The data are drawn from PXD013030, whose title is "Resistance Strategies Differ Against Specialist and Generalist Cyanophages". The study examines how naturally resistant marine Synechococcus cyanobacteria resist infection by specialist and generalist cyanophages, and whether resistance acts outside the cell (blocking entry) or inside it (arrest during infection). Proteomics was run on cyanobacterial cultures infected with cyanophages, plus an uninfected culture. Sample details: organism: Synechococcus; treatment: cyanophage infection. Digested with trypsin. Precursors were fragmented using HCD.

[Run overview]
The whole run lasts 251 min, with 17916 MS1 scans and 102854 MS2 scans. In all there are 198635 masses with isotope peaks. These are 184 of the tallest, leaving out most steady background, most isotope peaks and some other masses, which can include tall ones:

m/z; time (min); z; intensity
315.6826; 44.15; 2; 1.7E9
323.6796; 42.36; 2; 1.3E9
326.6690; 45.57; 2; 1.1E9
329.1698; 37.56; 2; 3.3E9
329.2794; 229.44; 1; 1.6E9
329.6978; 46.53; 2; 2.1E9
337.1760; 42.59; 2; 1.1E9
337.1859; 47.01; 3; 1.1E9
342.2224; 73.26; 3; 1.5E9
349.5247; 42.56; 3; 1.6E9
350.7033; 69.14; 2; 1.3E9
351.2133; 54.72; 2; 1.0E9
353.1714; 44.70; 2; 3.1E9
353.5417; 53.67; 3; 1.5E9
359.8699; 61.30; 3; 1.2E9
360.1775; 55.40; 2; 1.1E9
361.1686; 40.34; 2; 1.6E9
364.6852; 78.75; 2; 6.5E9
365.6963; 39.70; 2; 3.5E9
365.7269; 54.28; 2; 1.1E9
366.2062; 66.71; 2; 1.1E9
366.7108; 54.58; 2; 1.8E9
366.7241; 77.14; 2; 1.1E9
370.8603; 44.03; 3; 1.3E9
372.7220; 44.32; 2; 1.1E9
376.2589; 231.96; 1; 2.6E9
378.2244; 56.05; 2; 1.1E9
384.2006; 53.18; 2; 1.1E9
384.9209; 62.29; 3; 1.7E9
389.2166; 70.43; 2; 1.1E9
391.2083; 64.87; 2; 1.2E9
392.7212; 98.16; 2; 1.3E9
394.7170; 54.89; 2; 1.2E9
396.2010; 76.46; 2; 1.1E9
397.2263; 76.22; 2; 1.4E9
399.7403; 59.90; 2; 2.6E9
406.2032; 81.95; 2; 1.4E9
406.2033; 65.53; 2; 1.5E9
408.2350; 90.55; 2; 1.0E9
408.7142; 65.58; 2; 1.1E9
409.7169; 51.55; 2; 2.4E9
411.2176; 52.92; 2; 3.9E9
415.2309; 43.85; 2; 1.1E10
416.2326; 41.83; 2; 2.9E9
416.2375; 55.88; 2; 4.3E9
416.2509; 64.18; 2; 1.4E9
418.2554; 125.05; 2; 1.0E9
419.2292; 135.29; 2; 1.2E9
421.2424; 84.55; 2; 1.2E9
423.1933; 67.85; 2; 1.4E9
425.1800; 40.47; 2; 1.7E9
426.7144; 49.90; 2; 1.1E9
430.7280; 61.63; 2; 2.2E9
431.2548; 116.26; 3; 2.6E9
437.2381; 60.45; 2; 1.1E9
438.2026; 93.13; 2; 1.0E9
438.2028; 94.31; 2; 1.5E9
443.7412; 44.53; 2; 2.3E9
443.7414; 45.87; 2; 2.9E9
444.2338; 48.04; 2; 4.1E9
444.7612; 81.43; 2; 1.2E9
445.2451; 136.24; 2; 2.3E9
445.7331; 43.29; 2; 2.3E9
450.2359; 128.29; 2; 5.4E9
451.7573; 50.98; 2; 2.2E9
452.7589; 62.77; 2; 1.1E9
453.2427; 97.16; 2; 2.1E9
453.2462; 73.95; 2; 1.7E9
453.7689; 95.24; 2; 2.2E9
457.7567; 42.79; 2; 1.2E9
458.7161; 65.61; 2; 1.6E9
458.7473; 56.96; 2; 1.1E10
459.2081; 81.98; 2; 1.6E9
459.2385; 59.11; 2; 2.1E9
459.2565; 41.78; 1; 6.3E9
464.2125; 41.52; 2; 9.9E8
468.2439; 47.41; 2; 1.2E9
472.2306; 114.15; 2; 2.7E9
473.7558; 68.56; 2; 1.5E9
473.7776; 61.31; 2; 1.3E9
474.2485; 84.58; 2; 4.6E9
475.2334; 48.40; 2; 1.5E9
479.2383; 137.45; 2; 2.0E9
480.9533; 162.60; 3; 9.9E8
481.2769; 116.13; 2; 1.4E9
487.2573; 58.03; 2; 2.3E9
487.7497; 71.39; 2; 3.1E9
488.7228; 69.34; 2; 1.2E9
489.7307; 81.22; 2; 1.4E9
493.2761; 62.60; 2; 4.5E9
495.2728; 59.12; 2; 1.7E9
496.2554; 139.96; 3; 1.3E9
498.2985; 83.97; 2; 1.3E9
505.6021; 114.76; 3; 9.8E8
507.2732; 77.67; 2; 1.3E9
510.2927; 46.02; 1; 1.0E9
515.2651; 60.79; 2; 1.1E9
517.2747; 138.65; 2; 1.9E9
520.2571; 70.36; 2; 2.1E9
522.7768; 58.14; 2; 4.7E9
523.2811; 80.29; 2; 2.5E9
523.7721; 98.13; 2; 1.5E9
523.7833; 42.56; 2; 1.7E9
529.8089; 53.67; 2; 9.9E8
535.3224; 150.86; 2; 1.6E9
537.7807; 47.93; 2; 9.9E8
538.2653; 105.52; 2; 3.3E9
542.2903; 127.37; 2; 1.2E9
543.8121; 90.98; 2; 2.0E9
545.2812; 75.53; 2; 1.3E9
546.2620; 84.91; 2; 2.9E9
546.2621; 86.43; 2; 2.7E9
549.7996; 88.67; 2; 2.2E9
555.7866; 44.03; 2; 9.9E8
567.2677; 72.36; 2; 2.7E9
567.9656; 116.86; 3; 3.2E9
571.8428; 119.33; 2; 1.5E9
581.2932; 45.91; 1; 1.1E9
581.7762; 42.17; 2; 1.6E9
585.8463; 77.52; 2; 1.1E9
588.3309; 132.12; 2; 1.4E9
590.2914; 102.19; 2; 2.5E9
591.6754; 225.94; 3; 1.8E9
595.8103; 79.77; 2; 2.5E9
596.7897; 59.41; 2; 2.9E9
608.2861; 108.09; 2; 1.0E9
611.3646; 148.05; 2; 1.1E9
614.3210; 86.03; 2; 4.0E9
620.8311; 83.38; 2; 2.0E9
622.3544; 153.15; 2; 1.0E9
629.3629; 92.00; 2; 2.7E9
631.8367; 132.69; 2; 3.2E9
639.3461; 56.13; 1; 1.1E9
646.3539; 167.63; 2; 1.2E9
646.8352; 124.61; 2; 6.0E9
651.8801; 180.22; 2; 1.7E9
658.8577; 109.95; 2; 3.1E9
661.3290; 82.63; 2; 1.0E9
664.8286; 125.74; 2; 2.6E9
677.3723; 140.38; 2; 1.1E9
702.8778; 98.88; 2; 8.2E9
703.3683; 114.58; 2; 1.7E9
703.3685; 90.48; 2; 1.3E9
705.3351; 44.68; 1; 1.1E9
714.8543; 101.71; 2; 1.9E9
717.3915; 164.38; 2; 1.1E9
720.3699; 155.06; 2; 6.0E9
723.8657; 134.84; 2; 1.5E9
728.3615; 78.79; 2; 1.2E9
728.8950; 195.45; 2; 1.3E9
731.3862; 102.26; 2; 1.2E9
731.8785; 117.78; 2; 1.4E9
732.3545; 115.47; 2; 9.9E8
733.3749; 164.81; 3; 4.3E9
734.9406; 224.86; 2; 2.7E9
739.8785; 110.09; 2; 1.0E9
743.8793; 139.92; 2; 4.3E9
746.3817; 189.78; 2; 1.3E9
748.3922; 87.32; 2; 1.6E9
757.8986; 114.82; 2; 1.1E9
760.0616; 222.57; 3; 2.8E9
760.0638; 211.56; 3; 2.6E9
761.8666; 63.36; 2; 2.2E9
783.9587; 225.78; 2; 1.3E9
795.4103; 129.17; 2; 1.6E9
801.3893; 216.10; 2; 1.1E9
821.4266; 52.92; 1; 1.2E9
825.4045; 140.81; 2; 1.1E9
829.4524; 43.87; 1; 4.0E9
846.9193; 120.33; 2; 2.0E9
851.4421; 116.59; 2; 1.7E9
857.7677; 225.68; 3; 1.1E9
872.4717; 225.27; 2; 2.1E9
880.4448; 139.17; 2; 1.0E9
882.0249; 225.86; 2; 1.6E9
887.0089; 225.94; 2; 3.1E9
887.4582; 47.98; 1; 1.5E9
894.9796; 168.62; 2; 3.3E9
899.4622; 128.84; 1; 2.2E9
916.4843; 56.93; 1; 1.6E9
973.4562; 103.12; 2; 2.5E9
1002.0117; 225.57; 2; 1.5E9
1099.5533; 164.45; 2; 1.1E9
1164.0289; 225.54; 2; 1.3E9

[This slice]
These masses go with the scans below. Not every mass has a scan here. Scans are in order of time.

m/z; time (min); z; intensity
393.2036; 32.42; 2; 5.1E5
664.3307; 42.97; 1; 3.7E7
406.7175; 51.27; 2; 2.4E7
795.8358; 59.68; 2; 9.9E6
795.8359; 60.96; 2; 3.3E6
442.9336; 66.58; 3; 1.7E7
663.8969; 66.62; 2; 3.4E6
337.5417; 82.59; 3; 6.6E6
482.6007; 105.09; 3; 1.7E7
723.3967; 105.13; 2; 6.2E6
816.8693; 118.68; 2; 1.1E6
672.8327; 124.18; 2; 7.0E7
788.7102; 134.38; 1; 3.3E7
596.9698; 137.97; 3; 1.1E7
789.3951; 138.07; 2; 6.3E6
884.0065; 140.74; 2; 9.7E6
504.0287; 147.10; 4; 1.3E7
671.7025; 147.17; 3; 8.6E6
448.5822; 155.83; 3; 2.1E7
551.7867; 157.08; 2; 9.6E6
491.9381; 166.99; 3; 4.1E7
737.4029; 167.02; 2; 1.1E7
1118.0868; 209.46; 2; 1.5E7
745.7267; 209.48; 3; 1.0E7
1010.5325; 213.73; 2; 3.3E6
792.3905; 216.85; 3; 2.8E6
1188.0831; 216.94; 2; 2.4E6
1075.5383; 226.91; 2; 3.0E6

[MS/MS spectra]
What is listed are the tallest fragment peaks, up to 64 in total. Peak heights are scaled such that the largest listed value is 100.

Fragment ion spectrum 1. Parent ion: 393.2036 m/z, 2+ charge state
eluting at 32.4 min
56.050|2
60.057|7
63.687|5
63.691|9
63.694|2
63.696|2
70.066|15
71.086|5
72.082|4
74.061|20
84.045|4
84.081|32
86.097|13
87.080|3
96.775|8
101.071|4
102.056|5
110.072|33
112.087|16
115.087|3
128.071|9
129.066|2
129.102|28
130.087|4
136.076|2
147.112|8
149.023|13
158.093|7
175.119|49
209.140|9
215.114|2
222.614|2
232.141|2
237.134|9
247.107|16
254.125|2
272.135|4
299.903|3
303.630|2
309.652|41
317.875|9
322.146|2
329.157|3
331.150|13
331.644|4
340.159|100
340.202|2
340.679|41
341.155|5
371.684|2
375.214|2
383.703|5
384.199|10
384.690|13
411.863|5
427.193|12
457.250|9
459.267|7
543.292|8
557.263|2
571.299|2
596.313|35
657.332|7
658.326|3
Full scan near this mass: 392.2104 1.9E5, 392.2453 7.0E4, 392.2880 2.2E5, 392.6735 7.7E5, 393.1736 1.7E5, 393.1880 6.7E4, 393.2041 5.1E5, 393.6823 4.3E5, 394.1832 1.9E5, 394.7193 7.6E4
Proposed peptide: RDGPQGR
ID confidence: tentative
Peak labels: 70.07 = imm. P, 84.05 = imm. Q-17, 101.07 = imm. Q, 112.09 = imm. R-17, 158.09 = y_1-17, 175.12 = y_1, 215.11 = y_2-17, 232.14 = y_2, 254.13 = b_2-18, 272.14 = b_2, 329.16 = b_3, 384.20 = prec-18(2+), 384.69 = prec-17(2+), 457.25 = y_4

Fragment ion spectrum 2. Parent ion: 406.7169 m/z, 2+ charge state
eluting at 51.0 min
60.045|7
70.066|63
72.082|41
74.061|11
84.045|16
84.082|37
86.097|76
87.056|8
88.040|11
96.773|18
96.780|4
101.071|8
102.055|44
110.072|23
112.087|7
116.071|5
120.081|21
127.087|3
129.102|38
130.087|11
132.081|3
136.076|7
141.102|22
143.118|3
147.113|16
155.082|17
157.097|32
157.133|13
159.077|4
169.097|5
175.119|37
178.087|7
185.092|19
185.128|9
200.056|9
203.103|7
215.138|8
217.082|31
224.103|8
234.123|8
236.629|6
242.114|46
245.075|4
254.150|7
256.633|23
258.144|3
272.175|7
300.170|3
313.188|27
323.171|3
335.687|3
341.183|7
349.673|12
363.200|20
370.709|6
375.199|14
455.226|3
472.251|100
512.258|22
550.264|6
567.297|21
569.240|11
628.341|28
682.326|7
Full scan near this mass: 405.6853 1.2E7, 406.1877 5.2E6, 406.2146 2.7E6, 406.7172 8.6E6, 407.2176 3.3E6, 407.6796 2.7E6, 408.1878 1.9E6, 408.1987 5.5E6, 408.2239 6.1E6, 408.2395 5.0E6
Proposed peptide: SPGVPAER
ID confidence: firm
Peak labels: 60.05 = a_1, 70.07 = imm. P, 72.08 = imm. V, 84.05 = imm. E-18, 102.06 = imm. E, 112.09 = imm. R-17, 157.10 = a_2, 175.12 = y_1, 185.09 = b_2, 224.10 = b_3-18, 236.63 = y_4(2+), 242.11 = b_3, 254.15 = int. PGV, 313.19 = a_4, 323.17 = b_4-18, 341.18 = b_4, 363.20 = y_7(2+), 375.20 = y_3, 455.23 = y_4-17, 472.25 = y_4, 628.34 = y_6

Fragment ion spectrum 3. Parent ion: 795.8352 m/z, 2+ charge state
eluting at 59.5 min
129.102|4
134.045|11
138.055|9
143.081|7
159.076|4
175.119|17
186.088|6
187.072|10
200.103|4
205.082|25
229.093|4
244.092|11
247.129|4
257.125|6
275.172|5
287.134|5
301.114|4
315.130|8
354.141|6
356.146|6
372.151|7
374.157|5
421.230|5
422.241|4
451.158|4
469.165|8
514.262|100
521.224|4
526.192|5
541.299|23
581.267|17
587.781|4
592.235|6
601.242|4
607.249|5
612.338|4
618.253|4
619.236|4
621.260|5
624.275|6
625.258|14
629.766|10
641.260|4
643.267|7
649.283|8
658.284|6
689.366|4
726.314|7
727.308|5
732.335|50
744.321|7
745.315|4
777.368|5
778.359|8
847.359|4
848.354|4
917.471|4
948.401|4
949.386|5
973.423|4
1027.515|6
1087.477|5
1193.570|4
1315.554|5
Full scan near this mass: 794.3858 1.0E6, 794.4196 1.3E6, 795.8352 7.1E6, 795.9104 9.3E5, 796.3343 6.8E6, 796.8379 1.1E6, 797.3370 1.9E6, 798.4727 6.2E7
Proposed peptide: GEGAGN(deam)GVTGTANNGGAAD
ID confidence: firm
Peak labels: 134.05 = y_1, 159.08 = a_2, 186.09 = int. GAG, 187.07 = b_2, 200.10 = int. GAA, 205.08 = y_2, 229.09 = int. NGG, 244.09 = b_3, 257.13 = int. GGAA, 287.13 = a_4, 301.11 = int. GAGN(deam), 315.13 = b_4, 354.14 = b_5-18, 372.15 = b_5, 469.17 = b_6-18, 526.19 = b_7-18, 618.25 = y_7, 625.26 = b_8-18, 643.27 = b_8, 726.31 = b_9-18, 744.32 = b_9, 847.36 = y_10, 948.40 = y_11, 973.42 = b_12, 1087.48 = b_13, 1315.55 = b_16

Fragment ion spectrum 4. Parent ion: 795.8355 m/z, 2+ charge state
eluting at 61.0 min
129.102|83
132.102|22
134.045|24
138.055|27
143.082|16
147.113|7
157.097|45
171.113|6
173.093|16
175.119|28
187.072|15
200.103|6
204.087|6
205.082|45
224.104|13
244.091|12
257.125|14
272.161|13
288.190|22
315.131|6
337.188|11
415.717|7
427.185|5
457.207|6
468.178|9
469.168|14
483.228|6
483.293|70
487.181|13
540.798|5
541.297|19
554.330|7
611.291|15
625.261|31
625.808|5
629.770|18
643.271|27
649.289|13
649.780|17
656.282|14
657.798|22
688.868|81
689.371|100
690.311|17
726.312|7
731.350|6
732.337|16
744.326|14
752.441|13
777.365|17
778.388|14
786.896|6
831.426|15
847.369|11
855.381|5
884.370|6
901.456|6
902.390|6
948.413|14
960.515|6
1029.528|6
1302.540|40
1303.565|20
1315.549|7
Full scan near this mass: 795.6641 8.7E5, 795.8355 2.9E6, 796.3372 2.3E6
The same precursor as scan 3. Shared peaks include that scan's b_4, b_8, b_9, b_16, y_1, y_2, y_10 and y_11.
Proposed peptide: GEGAGN(deam)GVTGTANNGGAAD
ID confidence: firm
Peak labels: 134.05 = y_1, 187.07 = b_2, 200.10 = int. GAA, 205.08 = y_2, 244.09 = b_3, 257.13 = int. GGAA, 315.13 = b_4, 469.17 = b_6-18, 487.18 = b_6, 625.26 = b_8-18, 643.27 = b_8, 726.31 = b_9-18, 744.33 = b_9, 847.37 = y_10, 884.37 = b_11-18, 902.39 = b_11, 948.41 = y_11, 1315.55 = b_16

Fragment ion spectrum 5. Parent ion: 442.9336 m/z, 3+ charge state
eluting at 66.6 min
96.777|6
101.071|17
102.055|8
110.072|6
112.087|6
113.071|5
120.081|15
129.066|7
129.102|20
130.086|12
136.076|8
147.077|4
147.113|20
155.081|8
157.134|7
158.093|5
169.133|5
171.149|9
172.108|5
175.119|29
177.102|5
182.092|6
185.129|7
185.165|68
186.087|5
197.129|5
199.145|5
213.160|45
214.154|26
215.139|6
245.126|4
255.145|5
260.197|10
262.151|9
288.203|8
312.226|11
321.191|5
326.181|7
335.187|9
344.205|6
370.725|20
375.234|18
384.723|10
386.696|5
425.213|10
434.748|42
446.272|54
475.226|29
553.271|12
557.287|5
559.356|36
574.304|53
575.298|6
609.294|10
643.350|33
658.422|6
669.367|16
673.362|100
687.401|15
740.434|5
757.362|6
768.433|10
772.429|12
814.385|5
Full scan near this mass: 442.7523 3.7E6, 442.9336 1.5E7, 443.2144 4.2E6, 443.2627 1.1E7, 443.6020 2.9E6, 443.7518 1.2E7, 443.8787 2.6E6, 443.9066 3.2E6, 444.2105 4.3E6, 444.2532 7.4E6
Proposed peptide: RKPTGEVLAISR
ID confidence: firm
Peak labels: 102.06 = imm. E, 112.09 = imm. R-17, 158.09 = y_1-17, 175.12 = y_1, 245.13 = y_2-17, 262.15 = y_2, 326.18 = b_6-18(2+), 335.19 = b_6(2+), 375.23 = y_3, 384.72 = b_7(2+), 446.27 = y_4, 559.36 = y_5, 658.42 = y_6, 669.37 = b_6, 768.43 = b_7

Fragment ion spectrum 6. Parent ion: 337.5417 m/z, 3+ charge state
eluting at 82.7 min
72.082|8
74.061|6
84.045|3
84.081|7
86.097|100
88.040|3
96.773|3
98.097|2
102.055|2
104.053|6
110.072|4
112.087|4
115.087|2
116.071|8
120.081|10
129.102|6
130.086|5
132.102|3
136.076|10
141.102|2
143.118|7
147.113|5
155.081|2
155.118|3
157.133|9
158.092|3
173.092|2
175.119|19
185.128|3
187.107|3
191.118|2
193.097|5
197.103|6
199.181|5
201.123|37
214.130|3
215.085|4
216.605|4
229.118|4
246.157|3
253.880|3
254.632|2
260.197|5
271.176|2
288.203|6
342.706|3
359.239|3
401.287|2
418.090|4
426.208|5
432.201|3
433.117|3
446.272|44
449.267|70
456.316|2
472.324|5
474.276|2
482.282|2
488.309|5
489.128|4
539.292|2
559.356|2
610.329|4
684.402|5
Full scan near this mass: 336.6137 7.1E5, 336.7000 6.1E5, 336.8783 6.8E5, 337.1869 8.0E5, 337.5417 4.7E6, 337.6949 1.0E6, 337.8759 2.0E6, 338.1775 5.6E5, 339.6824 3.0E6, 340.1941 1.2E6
Proposed peptide: LGRPDALLR
ID confidence: firm
Peak labels: 86.10 = imm. L/I, 88.04 = imm. D, 112.09 = imm. R-17, 143.12 = a_2, 157.13 = int. AL-28, 158.09 = y_1-17, 175.12 = y_1, 185.13 = int. AL, 214.13 = int. GR, 271.18 = y_2-17, 288.20 = y_2, 342.71 = y_6(2+), 401.29 = y_3, 426.21 = int. GRPD, 449.27 = y_8(2+), 472.32 = y_4, 539.29 = b_5, 610.33 = b_6, 684.40 = y_6

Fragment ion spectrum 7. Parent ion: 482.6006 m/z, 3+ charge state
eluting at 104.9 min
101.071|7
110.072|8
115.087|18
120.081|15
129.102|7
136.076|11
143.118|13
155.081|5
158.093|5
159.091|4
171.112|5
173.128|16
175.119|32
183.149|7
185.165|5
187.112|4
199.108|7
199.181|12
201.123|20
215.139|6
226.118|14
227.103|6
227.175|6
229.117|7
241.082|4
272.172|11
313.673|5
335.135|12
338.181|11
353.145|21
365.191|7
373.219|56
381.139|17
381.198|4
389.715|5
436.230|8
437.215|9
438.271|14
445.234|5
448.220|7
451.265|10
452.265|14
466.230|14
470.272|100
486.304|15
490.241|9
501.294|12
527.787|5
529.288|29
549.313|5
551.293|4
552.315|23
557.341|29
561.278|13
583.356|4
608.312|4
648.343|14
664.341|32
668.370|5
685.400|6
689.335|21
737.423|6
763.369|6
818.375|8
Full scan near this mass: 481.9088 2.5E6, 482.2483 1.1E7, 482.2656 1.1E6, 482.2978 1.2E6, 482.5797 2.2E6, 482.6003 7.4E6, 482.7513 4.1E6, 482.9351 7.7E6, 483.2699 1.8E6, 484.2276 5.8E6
Proposed peptide: NIHALDPQAIPTR
ID confidence: firm
Peak labels: 101.07 = imm. Q, 110.07 = imm. H, 158.09 = y_1-17, 175.12 = y_1, 187.11 = y_3(2+), 365.19 = b_3, 373.22 = y_3, 381.20 = b_7(2+), 436.23 = b_4, 437.22 = int. HALD, 445.23 = b_8(2+), 486.30 = y_4, 549.31 = b_5, 557.34 = y_5, 664.34 = b_6, 668.37 = y_6-17, 685.40 = y_6

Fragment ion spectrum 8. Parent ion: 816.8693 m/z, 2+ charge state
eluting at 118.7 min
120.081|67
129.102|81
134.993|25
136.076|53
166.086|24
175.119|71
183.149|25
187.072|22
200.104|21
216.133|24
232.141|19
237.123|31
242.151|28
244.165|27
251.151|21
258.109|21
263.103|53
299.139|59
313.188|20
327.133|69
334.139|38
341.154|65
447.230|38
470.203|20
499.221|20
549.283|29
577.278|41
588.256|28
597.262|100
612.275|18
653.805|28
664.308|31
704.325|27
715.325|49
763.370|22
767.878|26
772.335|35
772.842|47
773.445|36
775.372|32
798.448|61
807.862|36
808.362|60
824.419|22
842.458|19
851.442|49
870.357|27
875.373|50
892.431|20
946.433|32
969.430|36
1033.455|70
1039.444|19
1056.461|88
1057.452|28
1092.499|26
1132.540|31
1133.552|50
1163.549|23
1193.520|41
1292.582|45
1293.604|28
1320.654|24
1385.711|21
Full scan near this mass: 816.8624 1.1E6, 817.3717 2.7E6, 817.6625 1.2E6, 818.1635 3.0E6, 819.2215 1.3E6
Proposed peptide: YYLHSVEEAAEHNA
ID confidence: firm
Peak labels: 136.08 = imm. Y, 187.07 = y_2-17, 251.15 = int. LH, 299.14 = a_2, 327.13 = b_2, 341.15 = y_3, 470.20 = y_4, 549.28 = a_4, 577.28 = b_4, 588.26 = y_11-18(2+), 597.26 = y_11(2+), 612.28 = y_6, 653.81 = y_12(2+), 664.31 = b_5, 715.33 = b_12(2+), 763.37 = b_6, 772.34 = b_13(2+), 772.84 = b_13(2+) iso1, 807.86 = prec-18(2+), 808.36 = prec-17(2+), 870.36 = y_8, 892.43 = b_7, 969.43 = y_9, 1039.44 = y_10-17, 1056.46 = y_10, 1092.50 = b_9, 1163.55 = b_10, 1193.52 = y_11, 1292.58 = b_11

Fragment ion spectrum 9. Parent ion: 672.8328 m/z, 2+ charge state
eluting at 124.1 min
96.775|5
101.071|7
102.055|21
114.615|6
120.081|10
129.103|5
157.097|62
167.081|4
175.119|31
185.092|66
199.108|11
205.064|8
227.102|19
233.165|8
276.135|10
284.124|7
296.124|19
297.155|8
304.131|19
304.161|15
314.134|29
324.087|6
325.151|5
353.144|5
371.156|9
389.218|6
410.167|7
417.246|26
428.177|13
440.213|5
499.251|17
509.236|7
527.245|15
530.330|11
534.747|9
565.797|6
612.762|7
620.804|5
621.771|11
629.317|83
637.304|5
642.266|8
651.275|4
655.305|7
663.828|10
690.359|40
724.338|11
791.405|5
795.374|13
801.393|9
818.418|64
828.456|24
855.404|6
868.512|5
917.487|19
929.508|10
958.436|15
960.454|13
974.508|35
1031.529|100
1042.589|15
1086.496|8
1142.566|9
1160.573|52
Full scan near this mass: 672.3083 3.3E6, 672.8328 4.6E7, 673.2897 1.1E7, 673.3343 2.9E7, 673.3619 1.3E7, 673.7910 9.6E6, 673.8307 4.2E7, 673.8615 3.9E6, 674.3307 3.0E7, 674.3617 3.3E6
Proposed peptide: SPEGGVQC(cam)ILER
ID confidence: firm
Peak labels: 101.07 = imm. Q, 102.06 = imm. E, 157.10 = a_2, 167.08 = b_2-18, 175.12 = y_1, 185.09 = b_2, 199.11 = int. PE-28, 227.10 = int. PE, 284.12 = int. PEG, 296.12 = b_3-18, 304.16 = y_2, 314.13 = b_3, 353.14 = b_4-18, 371.16 = b_4, 410.17 = b_5-18, 417.25 = y_3, 428.18 = b_5, 440.21 = int. PEGGV, 499.25 = a_6, 509.24 = b_6-18, 527.25 = b_6, 530.33 = y_4, 620.80 = y_11-17(2+), 629.32 = y_11(2+), 655.31 = b_7, 663.83 = prec-18(2+), 690.36 = y_5, 801.39 = y_6-17, 818.42 = y_6, 917.49 = y_7, 974.51 = y_8, 1031.53 = y_9, 1142.57 = y_10-18, 1160.57 = y_10

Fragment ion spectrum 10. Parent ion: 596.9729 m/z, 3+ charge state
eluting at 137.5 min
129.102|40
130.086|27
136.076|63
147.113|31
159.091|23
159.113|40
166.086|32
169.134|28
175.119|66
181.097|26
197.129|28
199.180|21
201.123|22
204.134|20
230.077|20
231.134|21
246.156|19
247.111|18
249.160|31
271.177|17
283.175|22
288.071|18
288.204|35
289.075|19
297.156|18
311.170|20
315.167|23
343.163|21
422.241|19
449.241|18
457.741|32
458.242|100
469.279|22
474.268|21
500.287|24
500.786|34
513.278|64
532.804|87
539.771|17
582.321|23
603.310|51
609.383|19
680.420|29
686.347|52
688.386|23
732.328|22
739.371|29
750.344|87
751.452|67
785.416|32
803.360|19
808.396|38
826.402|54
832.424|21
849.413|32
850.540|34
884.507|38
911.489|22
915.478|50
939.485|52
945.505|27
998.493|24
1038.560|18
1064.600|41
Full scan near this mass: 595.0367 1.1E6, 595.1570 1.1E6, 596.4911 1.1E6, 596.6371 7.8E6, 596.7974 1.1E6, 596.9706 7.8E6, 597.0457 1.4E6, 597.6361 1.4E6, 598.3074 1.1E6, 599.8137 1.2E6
Proposed peptide: RENLPESLVM(ox)EEVAR via the M+1 peak
ID confidence: firm
Peak labels: 175.12 = y_1, 246.16 = y_2, 297.16 = b_5-17(2+), 474.27 = y_4, 513.28 = b_4, 603.31 = y_5, 686.35 = y_12-17(2+), 732.33 = y_6-18, 739.37 = b_6, 750.34 = y_6, 785.42 = y_7-64, 808.40 = b_7-18, 826.40 = b_7, 849.41 = y_7, 911.49 = a_8, 939.49 = b_8, 1038.56 = b_9

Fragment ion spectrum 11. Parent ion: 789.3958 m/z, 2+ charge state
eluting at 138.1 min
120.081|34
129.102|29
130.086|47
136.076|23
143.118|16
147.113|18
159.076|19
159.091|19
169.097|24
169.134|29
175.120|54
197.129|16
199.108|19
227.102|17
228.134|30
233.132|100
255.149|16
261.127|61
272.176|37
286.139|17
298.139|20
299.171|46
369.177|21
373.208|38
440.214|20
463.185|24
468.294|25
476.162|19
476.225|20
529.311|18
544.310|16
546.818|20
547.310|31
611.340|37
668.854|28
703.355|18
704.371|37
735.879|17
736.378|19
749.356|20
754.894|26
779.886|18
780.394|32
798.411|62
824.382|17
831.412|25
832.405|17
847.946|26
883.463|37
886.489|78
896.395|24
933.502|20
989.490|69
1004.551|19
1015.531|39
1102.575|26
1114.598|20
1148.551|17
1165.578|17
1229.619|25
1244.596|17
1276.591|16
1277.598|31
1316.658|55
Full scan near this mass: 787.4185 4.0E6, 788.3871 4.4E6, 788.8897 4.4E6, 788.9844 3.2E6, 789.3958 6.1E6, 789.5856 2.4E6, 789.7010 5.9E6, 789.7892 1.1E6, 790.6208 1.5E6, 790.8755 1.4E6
Proposed peptide: M(ox)LSDVEPLEAESLK via the M+1 peak
ID confidence: firm
Peak labels: 129.10 = y_1-18, 130.09 = y_1-17, 147.11 = y_1, 197.13 = b_2-64, 233.13 = a_2, 261.13 = b_2, 463.19 = b_4, 547.31 = y_5, 779.89 = prec-18(2+), 780.39 = prec-18(2+) iso1, 886.49 = y_8, 1015.53 = y_9, 1114.60 = y_10, 1229.62 = y_11, 1316.66 = y_12

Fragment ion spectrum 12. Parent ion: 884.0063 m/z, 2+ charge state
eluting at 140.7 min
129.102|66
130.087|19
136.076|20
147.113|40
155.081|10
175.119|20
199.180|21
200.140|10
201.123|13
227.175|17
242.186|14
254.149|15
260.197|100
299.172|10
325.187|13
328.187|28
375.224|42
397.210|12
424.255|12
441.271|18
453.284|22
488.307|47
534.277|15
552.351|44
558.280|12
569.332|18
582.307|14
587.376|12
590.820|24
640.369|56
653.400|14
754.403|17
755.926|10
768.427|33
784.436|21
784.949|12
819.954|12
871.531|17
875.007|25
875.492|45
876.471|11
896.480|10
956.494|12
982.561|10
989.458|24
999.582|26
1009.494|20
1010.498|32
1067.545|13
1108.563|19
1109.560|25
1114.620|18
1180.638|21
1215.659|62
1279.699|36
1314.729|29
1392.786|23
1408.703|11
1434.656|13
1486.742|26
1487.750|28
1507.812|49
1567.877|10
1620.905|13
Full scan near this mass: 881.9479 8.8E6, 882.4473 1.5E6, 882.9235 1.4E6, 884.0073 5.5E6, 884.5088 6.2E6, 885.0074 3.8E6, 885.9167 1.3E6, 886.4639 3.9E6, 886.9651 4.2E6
Proposed peptide: no reliable match

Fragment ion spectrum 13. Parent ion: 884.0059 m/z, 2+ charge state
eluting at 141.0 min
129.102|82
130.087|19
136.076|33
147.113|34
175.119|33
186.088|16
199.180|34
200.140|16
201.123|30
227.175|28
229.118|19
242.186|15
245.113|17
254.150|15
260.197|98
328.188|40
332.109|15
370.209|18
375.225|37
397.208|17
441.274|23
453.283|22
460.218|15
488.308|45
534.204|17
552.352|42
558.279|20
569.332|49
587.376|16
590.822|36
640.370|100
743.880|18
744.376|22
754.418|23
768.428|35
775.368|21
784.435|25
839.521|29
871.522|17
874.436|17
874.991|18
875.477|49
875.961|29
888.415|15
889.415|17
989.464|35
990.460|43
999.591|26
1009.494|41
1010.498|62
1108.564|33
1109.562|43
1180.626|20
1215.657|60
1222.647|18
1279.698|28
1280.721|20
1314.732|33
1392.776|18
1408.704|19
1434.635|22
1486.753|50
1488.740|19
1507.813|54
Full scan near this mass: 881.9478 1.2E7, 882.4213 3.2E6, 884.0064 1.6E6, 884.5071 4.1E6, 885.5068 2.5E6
Proposed peptide: unassigned

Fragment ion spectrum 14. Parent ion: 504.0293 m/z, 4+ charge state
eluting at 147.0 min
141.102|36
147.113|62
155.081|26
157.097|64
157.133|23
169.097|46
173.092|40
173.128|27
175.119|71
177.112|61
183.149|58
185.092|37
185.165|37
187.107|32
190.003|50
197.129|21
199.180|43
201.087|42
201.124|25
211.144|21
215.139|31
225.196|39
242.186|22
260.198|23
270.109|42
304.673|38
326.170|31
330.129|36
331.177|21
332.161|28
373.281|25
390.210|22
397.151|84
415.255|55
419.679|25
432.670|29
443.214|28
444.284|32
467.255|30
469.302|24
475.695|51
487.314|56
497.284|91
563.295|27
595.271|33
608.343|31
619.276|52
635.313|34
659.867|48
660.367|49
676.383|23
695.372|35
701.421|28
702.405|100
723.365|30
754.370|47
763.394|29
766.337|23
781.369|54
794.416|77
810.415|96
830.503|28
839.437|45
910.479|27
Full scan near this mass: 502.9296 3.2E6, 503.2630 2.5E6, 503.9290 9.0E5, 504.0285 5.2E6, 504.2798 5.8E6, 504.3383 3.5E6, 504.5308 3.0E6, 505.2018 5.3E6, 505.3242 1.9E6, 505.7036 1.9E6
Proposed peptide: SPIKPGDPIDYKDVDLLK
ID confidence: firm
Peak labels: 147.11 = y_1, 157.10 = a_2, 185.09 = b_2, 242.19 = y_2-18, 260.20 = y_2, 270.11 = int. PGD, 326.17 = int. DPI, 330.13 = int. DVD, 373.28 = y_3, 443.21 = int. DVDL, 497.28 = y_8(2+), 595.27 = int. PGDPID, 608.34 = int. PIKPGD, 659.87 = y_11(2+), 660.37 = y_11(2+) iso1, 695.37 = b_7, 702.41 = y_6, 763.39 = b_14(2+), 794.42 = y_14(2+), 830.50 = y_7

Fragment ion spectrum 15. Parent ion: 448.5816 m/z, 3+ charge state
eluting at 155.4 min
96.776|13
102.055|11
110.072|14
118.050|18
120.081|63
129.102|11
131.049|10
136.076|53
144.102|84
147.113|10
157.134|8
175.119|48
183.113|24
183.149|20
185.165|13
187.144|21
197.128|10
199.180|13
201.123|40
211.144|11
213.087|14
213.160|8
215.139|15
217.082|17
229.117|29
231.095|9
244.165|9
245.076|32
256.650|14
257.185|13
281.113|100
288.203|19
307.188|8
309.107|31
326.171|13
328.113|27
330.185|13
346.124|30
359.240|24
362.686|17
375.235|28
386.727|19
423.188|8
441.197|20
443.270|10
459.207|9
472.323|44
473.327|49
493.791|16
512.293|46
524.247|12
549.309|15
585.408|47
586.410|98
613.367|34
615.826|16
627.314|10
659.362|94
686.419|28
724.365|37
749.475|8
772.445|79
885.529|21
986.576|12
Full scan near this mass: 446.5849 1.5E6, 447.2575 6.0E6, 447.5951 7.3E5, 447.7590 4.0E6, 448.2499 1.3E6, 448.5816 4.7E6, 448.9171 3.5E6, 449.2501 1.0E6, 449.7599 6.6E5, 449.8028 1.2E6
Proposed peptide: LDETIIFHSLR
ID confidence: firm
Peak labels: 102.06 = imm. E, 110.07 = imm. H, 120.08 = imm. F, 175.12 = y_1, 201.12 = a_2, 229.12 = b_2, 256.65 = y_4(2+), 288.20 = y_2, 328.11 = int. DET-18, 330.19 = y_5(2+), 346.12 = int. DET, 375.24 = y_3, 386.73 = y_6(2+), 441.20 = b_4-18, 443.27 = y_7(2+), 459.21 = b_4, 493.79 = y_8(2+), 512.29 = y_4, 549.31 = y_9-18(2+), 615.83 = y_10(2+), 659.36 = y_5, 772.45 = y_6, 885.53 = y_7, 986.58 = y_8

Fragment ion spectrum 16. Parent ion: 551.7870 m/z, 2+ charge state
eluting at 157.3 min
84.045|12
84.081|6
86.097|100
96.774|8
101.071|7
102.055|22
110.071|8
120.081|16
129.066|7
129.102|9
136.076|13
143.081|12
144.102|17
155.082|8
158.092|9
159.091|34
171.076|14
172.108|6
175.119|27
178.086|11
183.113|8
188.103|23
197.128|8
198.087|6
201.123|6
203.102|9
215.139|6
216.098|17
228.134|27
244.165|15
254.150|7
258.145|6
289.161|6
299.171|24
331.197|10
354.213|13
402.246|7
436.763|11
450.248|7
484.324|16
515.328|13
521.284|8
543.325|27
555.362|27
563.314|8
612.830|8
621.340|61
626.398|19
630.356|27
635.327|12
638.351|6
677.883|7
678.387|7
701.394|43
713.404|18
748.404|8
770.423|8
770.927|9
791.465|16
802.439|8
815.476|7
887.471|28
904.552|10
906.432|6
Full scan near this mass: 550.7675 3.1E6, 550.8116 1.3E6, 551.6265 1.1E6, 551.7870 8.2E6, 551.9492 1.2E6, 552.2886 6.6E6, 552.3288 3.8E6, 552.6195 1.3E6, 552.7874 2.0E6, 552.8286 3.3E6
Proposed peptide: NTWADILNR
ID confidence: fair
Lower-ranked matches: NTWADIINR (speculative)
These differ only by I and L, which have the same mass.
Peak labels, assuming the first: 86.10 = imm. L/I, 158.09 = y_1-17, 159.09 = imm. W, 175.12 = y_1, 188.10 = a_2, 198.09 = b_2-18, 216.10 = b_2, 289.16 = y_2, 402.25 = y_3, 515.33 = y_4, 630.36 = y_5, 701.39 = y_6, 887.47 = y_7

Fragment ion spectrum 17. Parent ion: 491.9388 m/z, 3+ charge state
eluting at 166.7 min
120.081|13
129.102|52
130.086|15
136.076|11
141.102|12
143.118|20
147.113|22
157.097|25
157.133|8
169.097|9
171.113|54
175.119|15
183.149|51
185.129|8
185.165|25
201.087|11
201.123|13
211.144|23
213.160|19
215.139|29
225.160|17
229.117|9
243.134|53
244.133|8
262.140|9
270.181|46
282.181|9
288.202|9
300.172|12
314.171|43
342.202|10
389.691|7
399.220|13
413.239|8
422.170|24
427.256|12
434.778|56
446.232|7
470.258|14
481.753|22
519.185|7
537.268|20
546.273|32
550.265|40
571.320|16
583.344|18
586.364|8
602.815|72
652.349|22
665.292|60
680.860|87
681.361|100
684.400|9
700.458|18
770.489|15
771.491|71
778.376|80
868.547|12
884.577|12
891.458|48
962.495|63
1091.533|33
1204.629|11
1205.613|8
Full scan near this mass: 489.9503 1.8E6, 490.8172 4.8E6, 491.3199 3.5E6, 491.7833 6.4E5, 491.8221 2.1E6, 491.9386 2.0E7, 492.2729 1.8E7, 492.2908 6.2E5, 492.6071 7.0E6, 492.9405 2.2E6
Proposed peptide: IGVLEALIDKC(cam)DK
ID confidence: firm
Peak labels: 129.10 = y_1-18, 130.09 = y_1-17, 143.12 = a_2, 147.11 = y_1, 157.10 = int. GV, 157.13 = int. AL-28, 171.11 = b_2, 185.13 = int. AL, 185.17 = int. VL-28, 201.09 = int. EA, 201.12 = int. ID-28, 213.16 = int. VL, 215.14 = int. LE-28, 229.12 = int. ID, 243.13 = int. LE, 262.14 = y_2, 270.18 = b_3, 314.17 = int. LEA, 342.20 = int. VLE, 389.69 = y_6(2+), 413.24 = int. VLEA, 422.17 = y_3, 427.26 = int. LEAL, 446.23 = y_7(2+), 481.75 = y_8(2+), 519.19 = int. DKC(cam)D, 537.27 = y_9-18(2+), 546.27 = y_9(2+), 550.27 = y_4, 583.34 = b_6, 602.82 = y_10(2+), 652.35 = y_11(2+), 665.29 = y_5, 680.86 = y_12(2+), 681.36 = y_12(2+) iso1, 778.38 = y_6, 891.46 = y_7, 962.50 = y_8, 1091.53 = y_9, 1204.63 = y_10

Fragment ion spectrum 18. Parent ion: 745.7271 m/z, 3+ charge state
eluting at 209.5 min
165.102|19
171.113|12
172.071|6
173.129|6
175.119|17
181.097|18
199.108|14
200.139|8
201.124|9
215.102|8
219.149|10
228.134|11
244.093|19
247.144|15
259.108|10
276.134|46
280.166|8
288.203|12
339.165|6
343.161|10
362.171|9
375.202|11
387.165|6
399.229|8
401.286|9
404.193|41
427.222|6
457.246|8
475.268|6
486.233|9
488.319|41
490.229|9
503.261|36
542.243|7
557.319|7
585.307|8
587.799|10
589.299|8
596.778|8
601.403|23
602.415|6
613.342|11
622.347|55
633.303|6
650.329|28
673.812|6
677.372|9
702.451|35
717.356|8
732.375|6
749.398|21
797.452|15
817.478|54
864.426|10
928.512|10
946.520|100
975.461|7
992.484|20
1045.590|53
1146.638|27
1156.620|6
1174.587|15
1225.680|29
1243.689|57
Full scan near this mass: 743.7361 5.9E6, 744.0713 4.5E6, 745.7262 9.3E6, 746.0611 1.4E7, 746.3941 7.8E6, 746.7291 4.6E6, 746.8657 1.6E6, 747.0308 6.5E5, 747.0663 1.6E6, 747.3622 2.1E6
Proposed peptide: FQQVFVDQPTVEDTISILR
ID confidence: firm
Peak labels: 171.11 = int. PT-28, 173.13 = int. TV-28, 175.12 = y_1, 181.10 = int. PT-18, 199.11 = int. PT, 200.14 = int. QV-28, 201.12 = int. TV, 215.10 = int. VD, 219.15 = int. VF-28, 228.13 = int. QV, 244.09 = int. DQ, 247.14 = int. VF, 259.11 = b_2-17, 276.13 = b_2, 288.20 = y_2, 343.16 = int. VDQ, 362.17 = int. FVD, 375.20 = int. QVF, 387.17 = b_3-17, 401.29 = y_3, 404.19 = b_3, 427.22 = int. PTVE, 475.27 = a_4, 486.23 = b_4-17, 488.32 = y_4, 490.23 = int. FVDQ, 503.26 = b_4, 542.24 = int. PTVED, 601.40 = y_5, 613.34 = y_11-18(2+), 622.35 = y_11(2+), 633.30 = b_5-17, 650.33 = b_5, 677.37 = y_12-18(2+), 702.45 = y_6, 732.38 = b_6-17, 749.40 = b_6, 817.48 = y_7, 864.43 = b_7, 928.51 = y_8-18, 946.52 = y_8, 975.46 = b_8-17, 992.48 = b_8, 1045.59 = y_9, 1146.64 = y_10, 1225.68 = y_11-18, 1243.69 = y_11

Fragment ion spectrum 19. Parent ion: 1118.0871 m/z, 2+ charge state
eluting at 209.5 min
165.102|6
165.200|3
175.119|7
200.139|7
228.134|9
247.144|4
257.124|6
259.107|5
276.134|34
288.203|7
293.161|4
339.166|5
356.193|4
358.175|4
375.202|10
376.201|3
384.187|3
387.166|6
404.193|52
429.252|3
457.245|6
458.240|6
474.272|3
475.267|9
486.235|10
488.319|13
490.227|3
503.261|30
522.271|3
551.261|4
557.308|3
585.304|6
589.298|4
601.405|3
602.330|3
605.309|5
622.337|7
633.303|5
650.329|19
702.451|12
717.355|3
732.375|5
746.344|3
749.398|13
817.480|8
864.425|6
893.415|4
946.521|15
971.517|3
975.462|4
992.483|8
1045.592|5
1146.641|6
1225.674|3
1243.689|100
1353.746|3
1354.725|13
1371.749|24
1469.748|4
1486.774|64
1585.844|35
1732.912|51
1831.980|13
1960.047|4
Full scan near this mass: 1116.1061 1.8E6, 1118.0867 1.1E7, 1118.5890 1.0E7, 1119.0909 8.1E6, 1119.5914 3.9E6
The same neutral mass as scan 18, in a different charge state and at about the same time. Shared peaks include that scan's y_4, y_5, y_6, y_7, y_8, y_9, y_10 and y_11.
Proposed peptide: FQQVFVDQPTVEDTISILR
ID confidence: firm
Peak labels: 175.12 = y_1, 200.14 = int. QV-28, 228.13 = int. QV, 247.14 = int. VF, 257.12 = int. QQ, 259.11 = b_2-17, 276.13 = b_2, 288.20 = y_2, 356.19 = int. QQV, 375.20 = int. QVF, 376.20 = a_3, 387.17 = b_3-17, 404.19 = b_3, 474.27 = int. QVFV, 475.27 = a_4, 486.24 = b_4-17, 488.32 = y_4, 490.23 = int. FVDQ, 503.26 = b_4, 601.41 = y_5, 622.34 = a_5, 633.30 = b_5-17, 650.33 = b_5, 702.45 = y_6, 732.38 = b_6-17, 749.40 = b_6, 817.48 = y_7, 864.43 = b_7, 946.52 = y_8, 971.52 = y_17-18(2+), 975.46 = b_8-17, 992.48 = b_8, 1045.59 = y_9, 1146.64 = y_10, 1225.67 = y_11-18, 1243.69 = y_11, 1353.75 = y_12-18, 1354.73 = y_12-17, 1371.75 = y_12, 1469.75 = y_13-17, 1486.77 = y_13, 1585.84 = y_14, 1732.91 = y_15, 1831.98 = y_16, 1960.05 = y_17

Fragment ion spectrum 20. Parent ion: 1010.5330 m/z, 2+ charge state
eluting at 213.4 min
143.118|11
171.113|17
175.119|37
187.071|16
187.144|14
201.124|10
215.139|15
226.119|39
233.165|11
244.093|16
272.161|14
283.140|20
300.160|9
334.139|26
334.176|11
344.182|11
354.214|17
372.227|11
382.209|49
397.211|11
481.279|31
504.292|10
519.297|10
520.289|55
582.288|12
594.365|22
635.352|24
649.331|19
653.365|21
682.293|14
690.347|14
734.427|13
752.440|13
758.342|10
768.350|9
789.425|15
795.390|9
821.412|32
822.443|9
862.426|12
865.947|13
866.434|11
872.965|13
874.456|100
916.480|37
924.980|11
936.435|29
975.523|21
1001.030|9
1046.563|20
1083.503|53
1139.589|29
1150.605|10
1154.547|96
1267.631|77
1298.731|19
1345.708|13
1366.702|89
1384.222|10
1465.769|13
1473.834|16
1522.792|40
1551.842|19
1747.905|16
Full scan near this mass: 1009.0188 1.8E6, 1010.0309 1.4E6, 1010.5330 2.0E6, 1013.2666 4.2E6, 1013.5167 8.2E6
Proposed peptide: GLSPQGIVIAFDTAEPTFR via the M+1 peak
ID confidence: firm
Peak labels: 143.12 = a_2, 171.11 = b_2, 175.12 = y_1, 201.12 = int. LS, 226.12 = int. PQ, 283.14 = int. PQG, 334.14 = int. AFD, 520.29 = y_4, 635.35 = b_7-18, 649.33 = y_5, 653.37 = b_7, 734.43 = b_8-18, 821.41 = y_7, 924.98 = y_17(2+), 936.44 = y_8, 1001.03 = prec-18(2+), 1083.50 = y_9, 1154.55 = y_10, 1267.63 = y_11, 1366.70 = y_12

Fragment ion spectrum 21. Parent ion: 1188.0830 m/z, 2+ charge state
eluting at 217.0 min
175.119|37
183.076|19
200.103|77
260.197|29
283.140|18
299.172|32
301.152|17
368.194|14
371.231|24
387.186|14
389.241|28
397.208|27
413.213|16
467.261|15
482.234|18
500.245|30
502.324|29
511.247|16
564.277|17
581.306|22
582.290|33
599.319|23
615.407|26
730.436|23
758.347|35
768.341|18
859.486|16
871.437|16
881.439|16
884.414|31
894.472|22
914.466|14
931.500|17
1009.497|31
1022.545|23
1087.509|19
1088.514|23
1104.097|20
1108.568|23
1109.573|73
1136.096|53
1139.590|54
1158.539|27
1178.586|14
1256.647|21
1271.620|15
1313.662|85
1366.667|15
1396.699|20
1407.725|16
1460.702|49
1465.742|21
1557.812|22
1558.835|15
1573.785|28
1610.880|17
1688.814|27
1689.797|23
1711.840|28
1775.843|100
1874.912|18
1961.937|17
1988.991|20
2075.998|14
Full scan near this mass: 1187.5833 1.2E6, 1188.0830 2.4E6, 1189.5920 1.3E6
Proposed peptide: AQVNSVSDLM(ox)GFSYEDLLEIK via the M+1 peak
ID confidence: firm
Peak labels: 183.08 = b_2-17, 200.10 = b_2, 260.20 = y_2, 283.14 = int. VNS-18, 299.17 = b_3, 301.15 = int. VNS, 371.23 = y_3-18, 389.24 = y_3, 413.21 = b_4, 482.23 = b_5-18, 500.25 = b_5, 502.32 = y_4, 581.31 = b_6-18, 582.29 = b_6-17, 599.32 = b_6, 615.41 = y_5, 730.44 = y_6, 859.49 = y_7, 914.47 = b_9, 1022.55 = y_8, 1109.57 = y_9, 1178.59 = prec-18(2+), 1256.65 = y_10, 1313.66 = y_11, 1396.70 = y_12-64, 1460.70 = y_12, 1573.79 = y_13, 1688.81 = y_14, 1711.84 = y_15-64, 1775.84 = y_15, 1874.91 = y_16, 1961.94 = y_17, 2076.00 = y_18

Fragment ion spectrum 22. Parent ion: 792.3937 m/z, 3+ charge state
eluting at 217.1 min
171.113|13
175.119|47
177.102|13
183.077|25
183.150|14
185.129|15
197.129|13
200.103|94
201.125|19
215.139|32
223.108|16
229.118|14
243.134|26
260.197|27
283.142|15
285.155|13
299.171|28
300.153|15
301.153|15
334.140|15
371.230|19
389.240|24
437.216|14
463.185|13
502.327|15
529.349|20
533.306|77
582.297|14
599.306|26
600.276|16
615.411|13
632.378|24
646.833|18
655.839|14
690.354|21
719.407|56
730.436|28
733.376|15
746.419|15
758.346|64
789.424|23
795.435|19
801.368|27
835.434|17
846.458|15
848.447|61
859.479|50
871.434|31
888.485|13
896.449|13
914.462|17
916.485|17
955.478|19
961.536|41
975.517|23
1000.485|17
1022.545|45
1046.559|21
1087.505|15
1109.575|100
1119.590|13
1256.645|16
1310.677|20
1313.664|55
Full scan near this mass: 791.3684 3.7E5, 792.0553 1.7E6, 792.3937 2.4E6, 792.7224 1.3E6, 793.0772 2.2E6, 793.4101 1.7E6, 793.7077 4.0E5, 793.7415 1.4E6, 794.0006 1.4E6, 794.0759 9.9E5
Proposed peptide: AQVNSVSDLM(ox)GFSYEDLLEIK via the M+1 peak
ID confidence: good
Peak labels: 183.08 = b_2-17, 200.10 = b_2, 260.20 = y_2, 283.14 = int. VNS-18, 299.17 = b_3, 301.15 = int. VNS, 371.23 = y_3-18, 389.24 = y_3, 463.19 = int. SDLM(ox), 502.33 = y_4, 582.30 = b_6-17, 615.41 = y_5, 730.44 = y_6, 801.37 = b_8, 859.48 = y_7, 896.45 = b_9-18, 914.46 = b_9, 1022.55 = y_8, 1109.58 = y_9, 1256.65 = y_10, 1313.66 = y_11

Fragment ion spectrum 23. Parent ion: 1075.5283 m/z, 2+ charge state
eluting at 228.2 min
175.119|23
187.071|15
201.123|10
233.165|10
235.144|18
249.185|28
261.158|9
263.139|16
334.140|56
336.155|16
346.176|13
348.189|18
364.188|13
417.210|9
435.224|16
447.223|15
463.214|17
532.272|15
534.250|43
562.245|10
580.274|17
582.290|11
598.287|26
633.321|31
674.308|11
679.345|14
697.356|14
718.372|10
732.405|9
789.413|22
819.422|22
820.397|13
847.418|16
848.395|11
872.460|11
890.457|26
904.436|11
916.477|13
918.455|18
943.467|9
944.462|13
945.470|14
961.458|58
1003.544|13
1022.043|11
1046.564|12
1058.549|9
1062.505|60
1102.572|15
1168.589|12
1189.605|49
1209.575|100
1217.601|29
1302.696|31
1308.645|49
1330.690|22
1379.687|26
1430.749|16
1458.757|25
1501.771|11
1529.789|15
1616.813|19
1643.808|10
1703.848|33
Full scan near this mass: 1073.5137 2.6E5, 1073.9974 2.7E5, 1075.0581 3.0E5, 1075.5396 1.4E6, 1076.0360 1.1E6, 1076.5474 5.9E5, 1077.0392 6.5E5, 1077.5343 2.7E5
Proposed peptide: GEFLSP(ox)GQIDALGAMVAESNK
ID confidence: speculative
Lower-ranked matches: GEFLSPGQIDALGAM(ox)VAESNK (speculative)
Same sequence; the site is what is uncertain.
Peak labels, assuming the first: 187.07 = b_2, 261.16 = y_2, 334.14 = b_3, 348.19 = y_3, 447.22 = b_4, 534.25 = b_5, 945.47 = b_9, 1616.81 = y_16, 1703.85 = y_17

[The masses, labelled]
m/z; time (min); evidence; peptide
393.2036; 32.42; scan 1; RDGPQGR (only a guess)
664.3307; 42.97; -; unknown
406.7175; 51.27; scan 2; SPGVPAER
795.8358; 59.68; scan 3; GEGAGN(deam)GVTGTANNGGAAD
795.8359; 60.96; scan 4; GEGAGN(deam)GVTGTANNGGAAD
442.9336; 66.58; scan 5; RKPTGEVLAISR
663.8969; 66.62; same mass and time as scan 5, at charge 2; RKPTGEVLAISR
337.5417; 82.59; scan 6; LGRPDALLR
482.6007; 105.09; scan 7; NIHALDPQAIPTR
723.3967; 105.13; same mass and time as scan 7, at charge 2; NIHALDPQAIPTR
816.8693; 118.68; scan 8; YYLHSVEEAAEHNA
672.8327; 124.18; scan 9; SPEGGVQC(cam)ILER
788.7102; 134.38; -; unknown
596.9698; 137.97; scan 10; RENLPESLVM(ox)EEVAR via the M+1 peak
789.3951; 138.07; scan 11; M(ox)LSDVEPLEAESLK via the M+1 peak
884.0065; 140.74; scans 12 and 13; unknown
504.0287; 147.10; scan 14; SPIKPGDPIDYKDVDLLK
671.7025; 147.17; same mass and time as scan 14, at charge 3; SPIKPGDPIDYKDVDLLK
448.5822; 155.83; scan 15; LDETIIFHSLR
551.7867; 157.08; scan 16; NTWADILNR (I or L uncertain)
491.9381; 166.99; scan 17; IGVLEALIDKC(cam)DK
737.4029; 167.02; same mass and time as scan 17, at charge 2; IGVLEALIDKC(cam)DK
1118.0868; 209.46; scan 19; FQQVFVDQPTVEDTISILR
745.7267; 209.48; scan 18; FQQVFVDQPTVEDTISILR
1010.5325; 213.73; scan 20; GLSPQGIVIAFDTAEPTFR via the M+1 peak
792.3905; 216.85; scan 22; AQVNSVSDLM(ox)GFSYEDLLEIK via the M+1 peak
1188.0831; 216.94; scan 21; AQVNSVSDLM(ox)GFSYEDLLEIK via the M+1 peak
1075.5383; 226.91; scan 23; GEFLSP(ox)GQIDALGAMVAESNK (only a guess)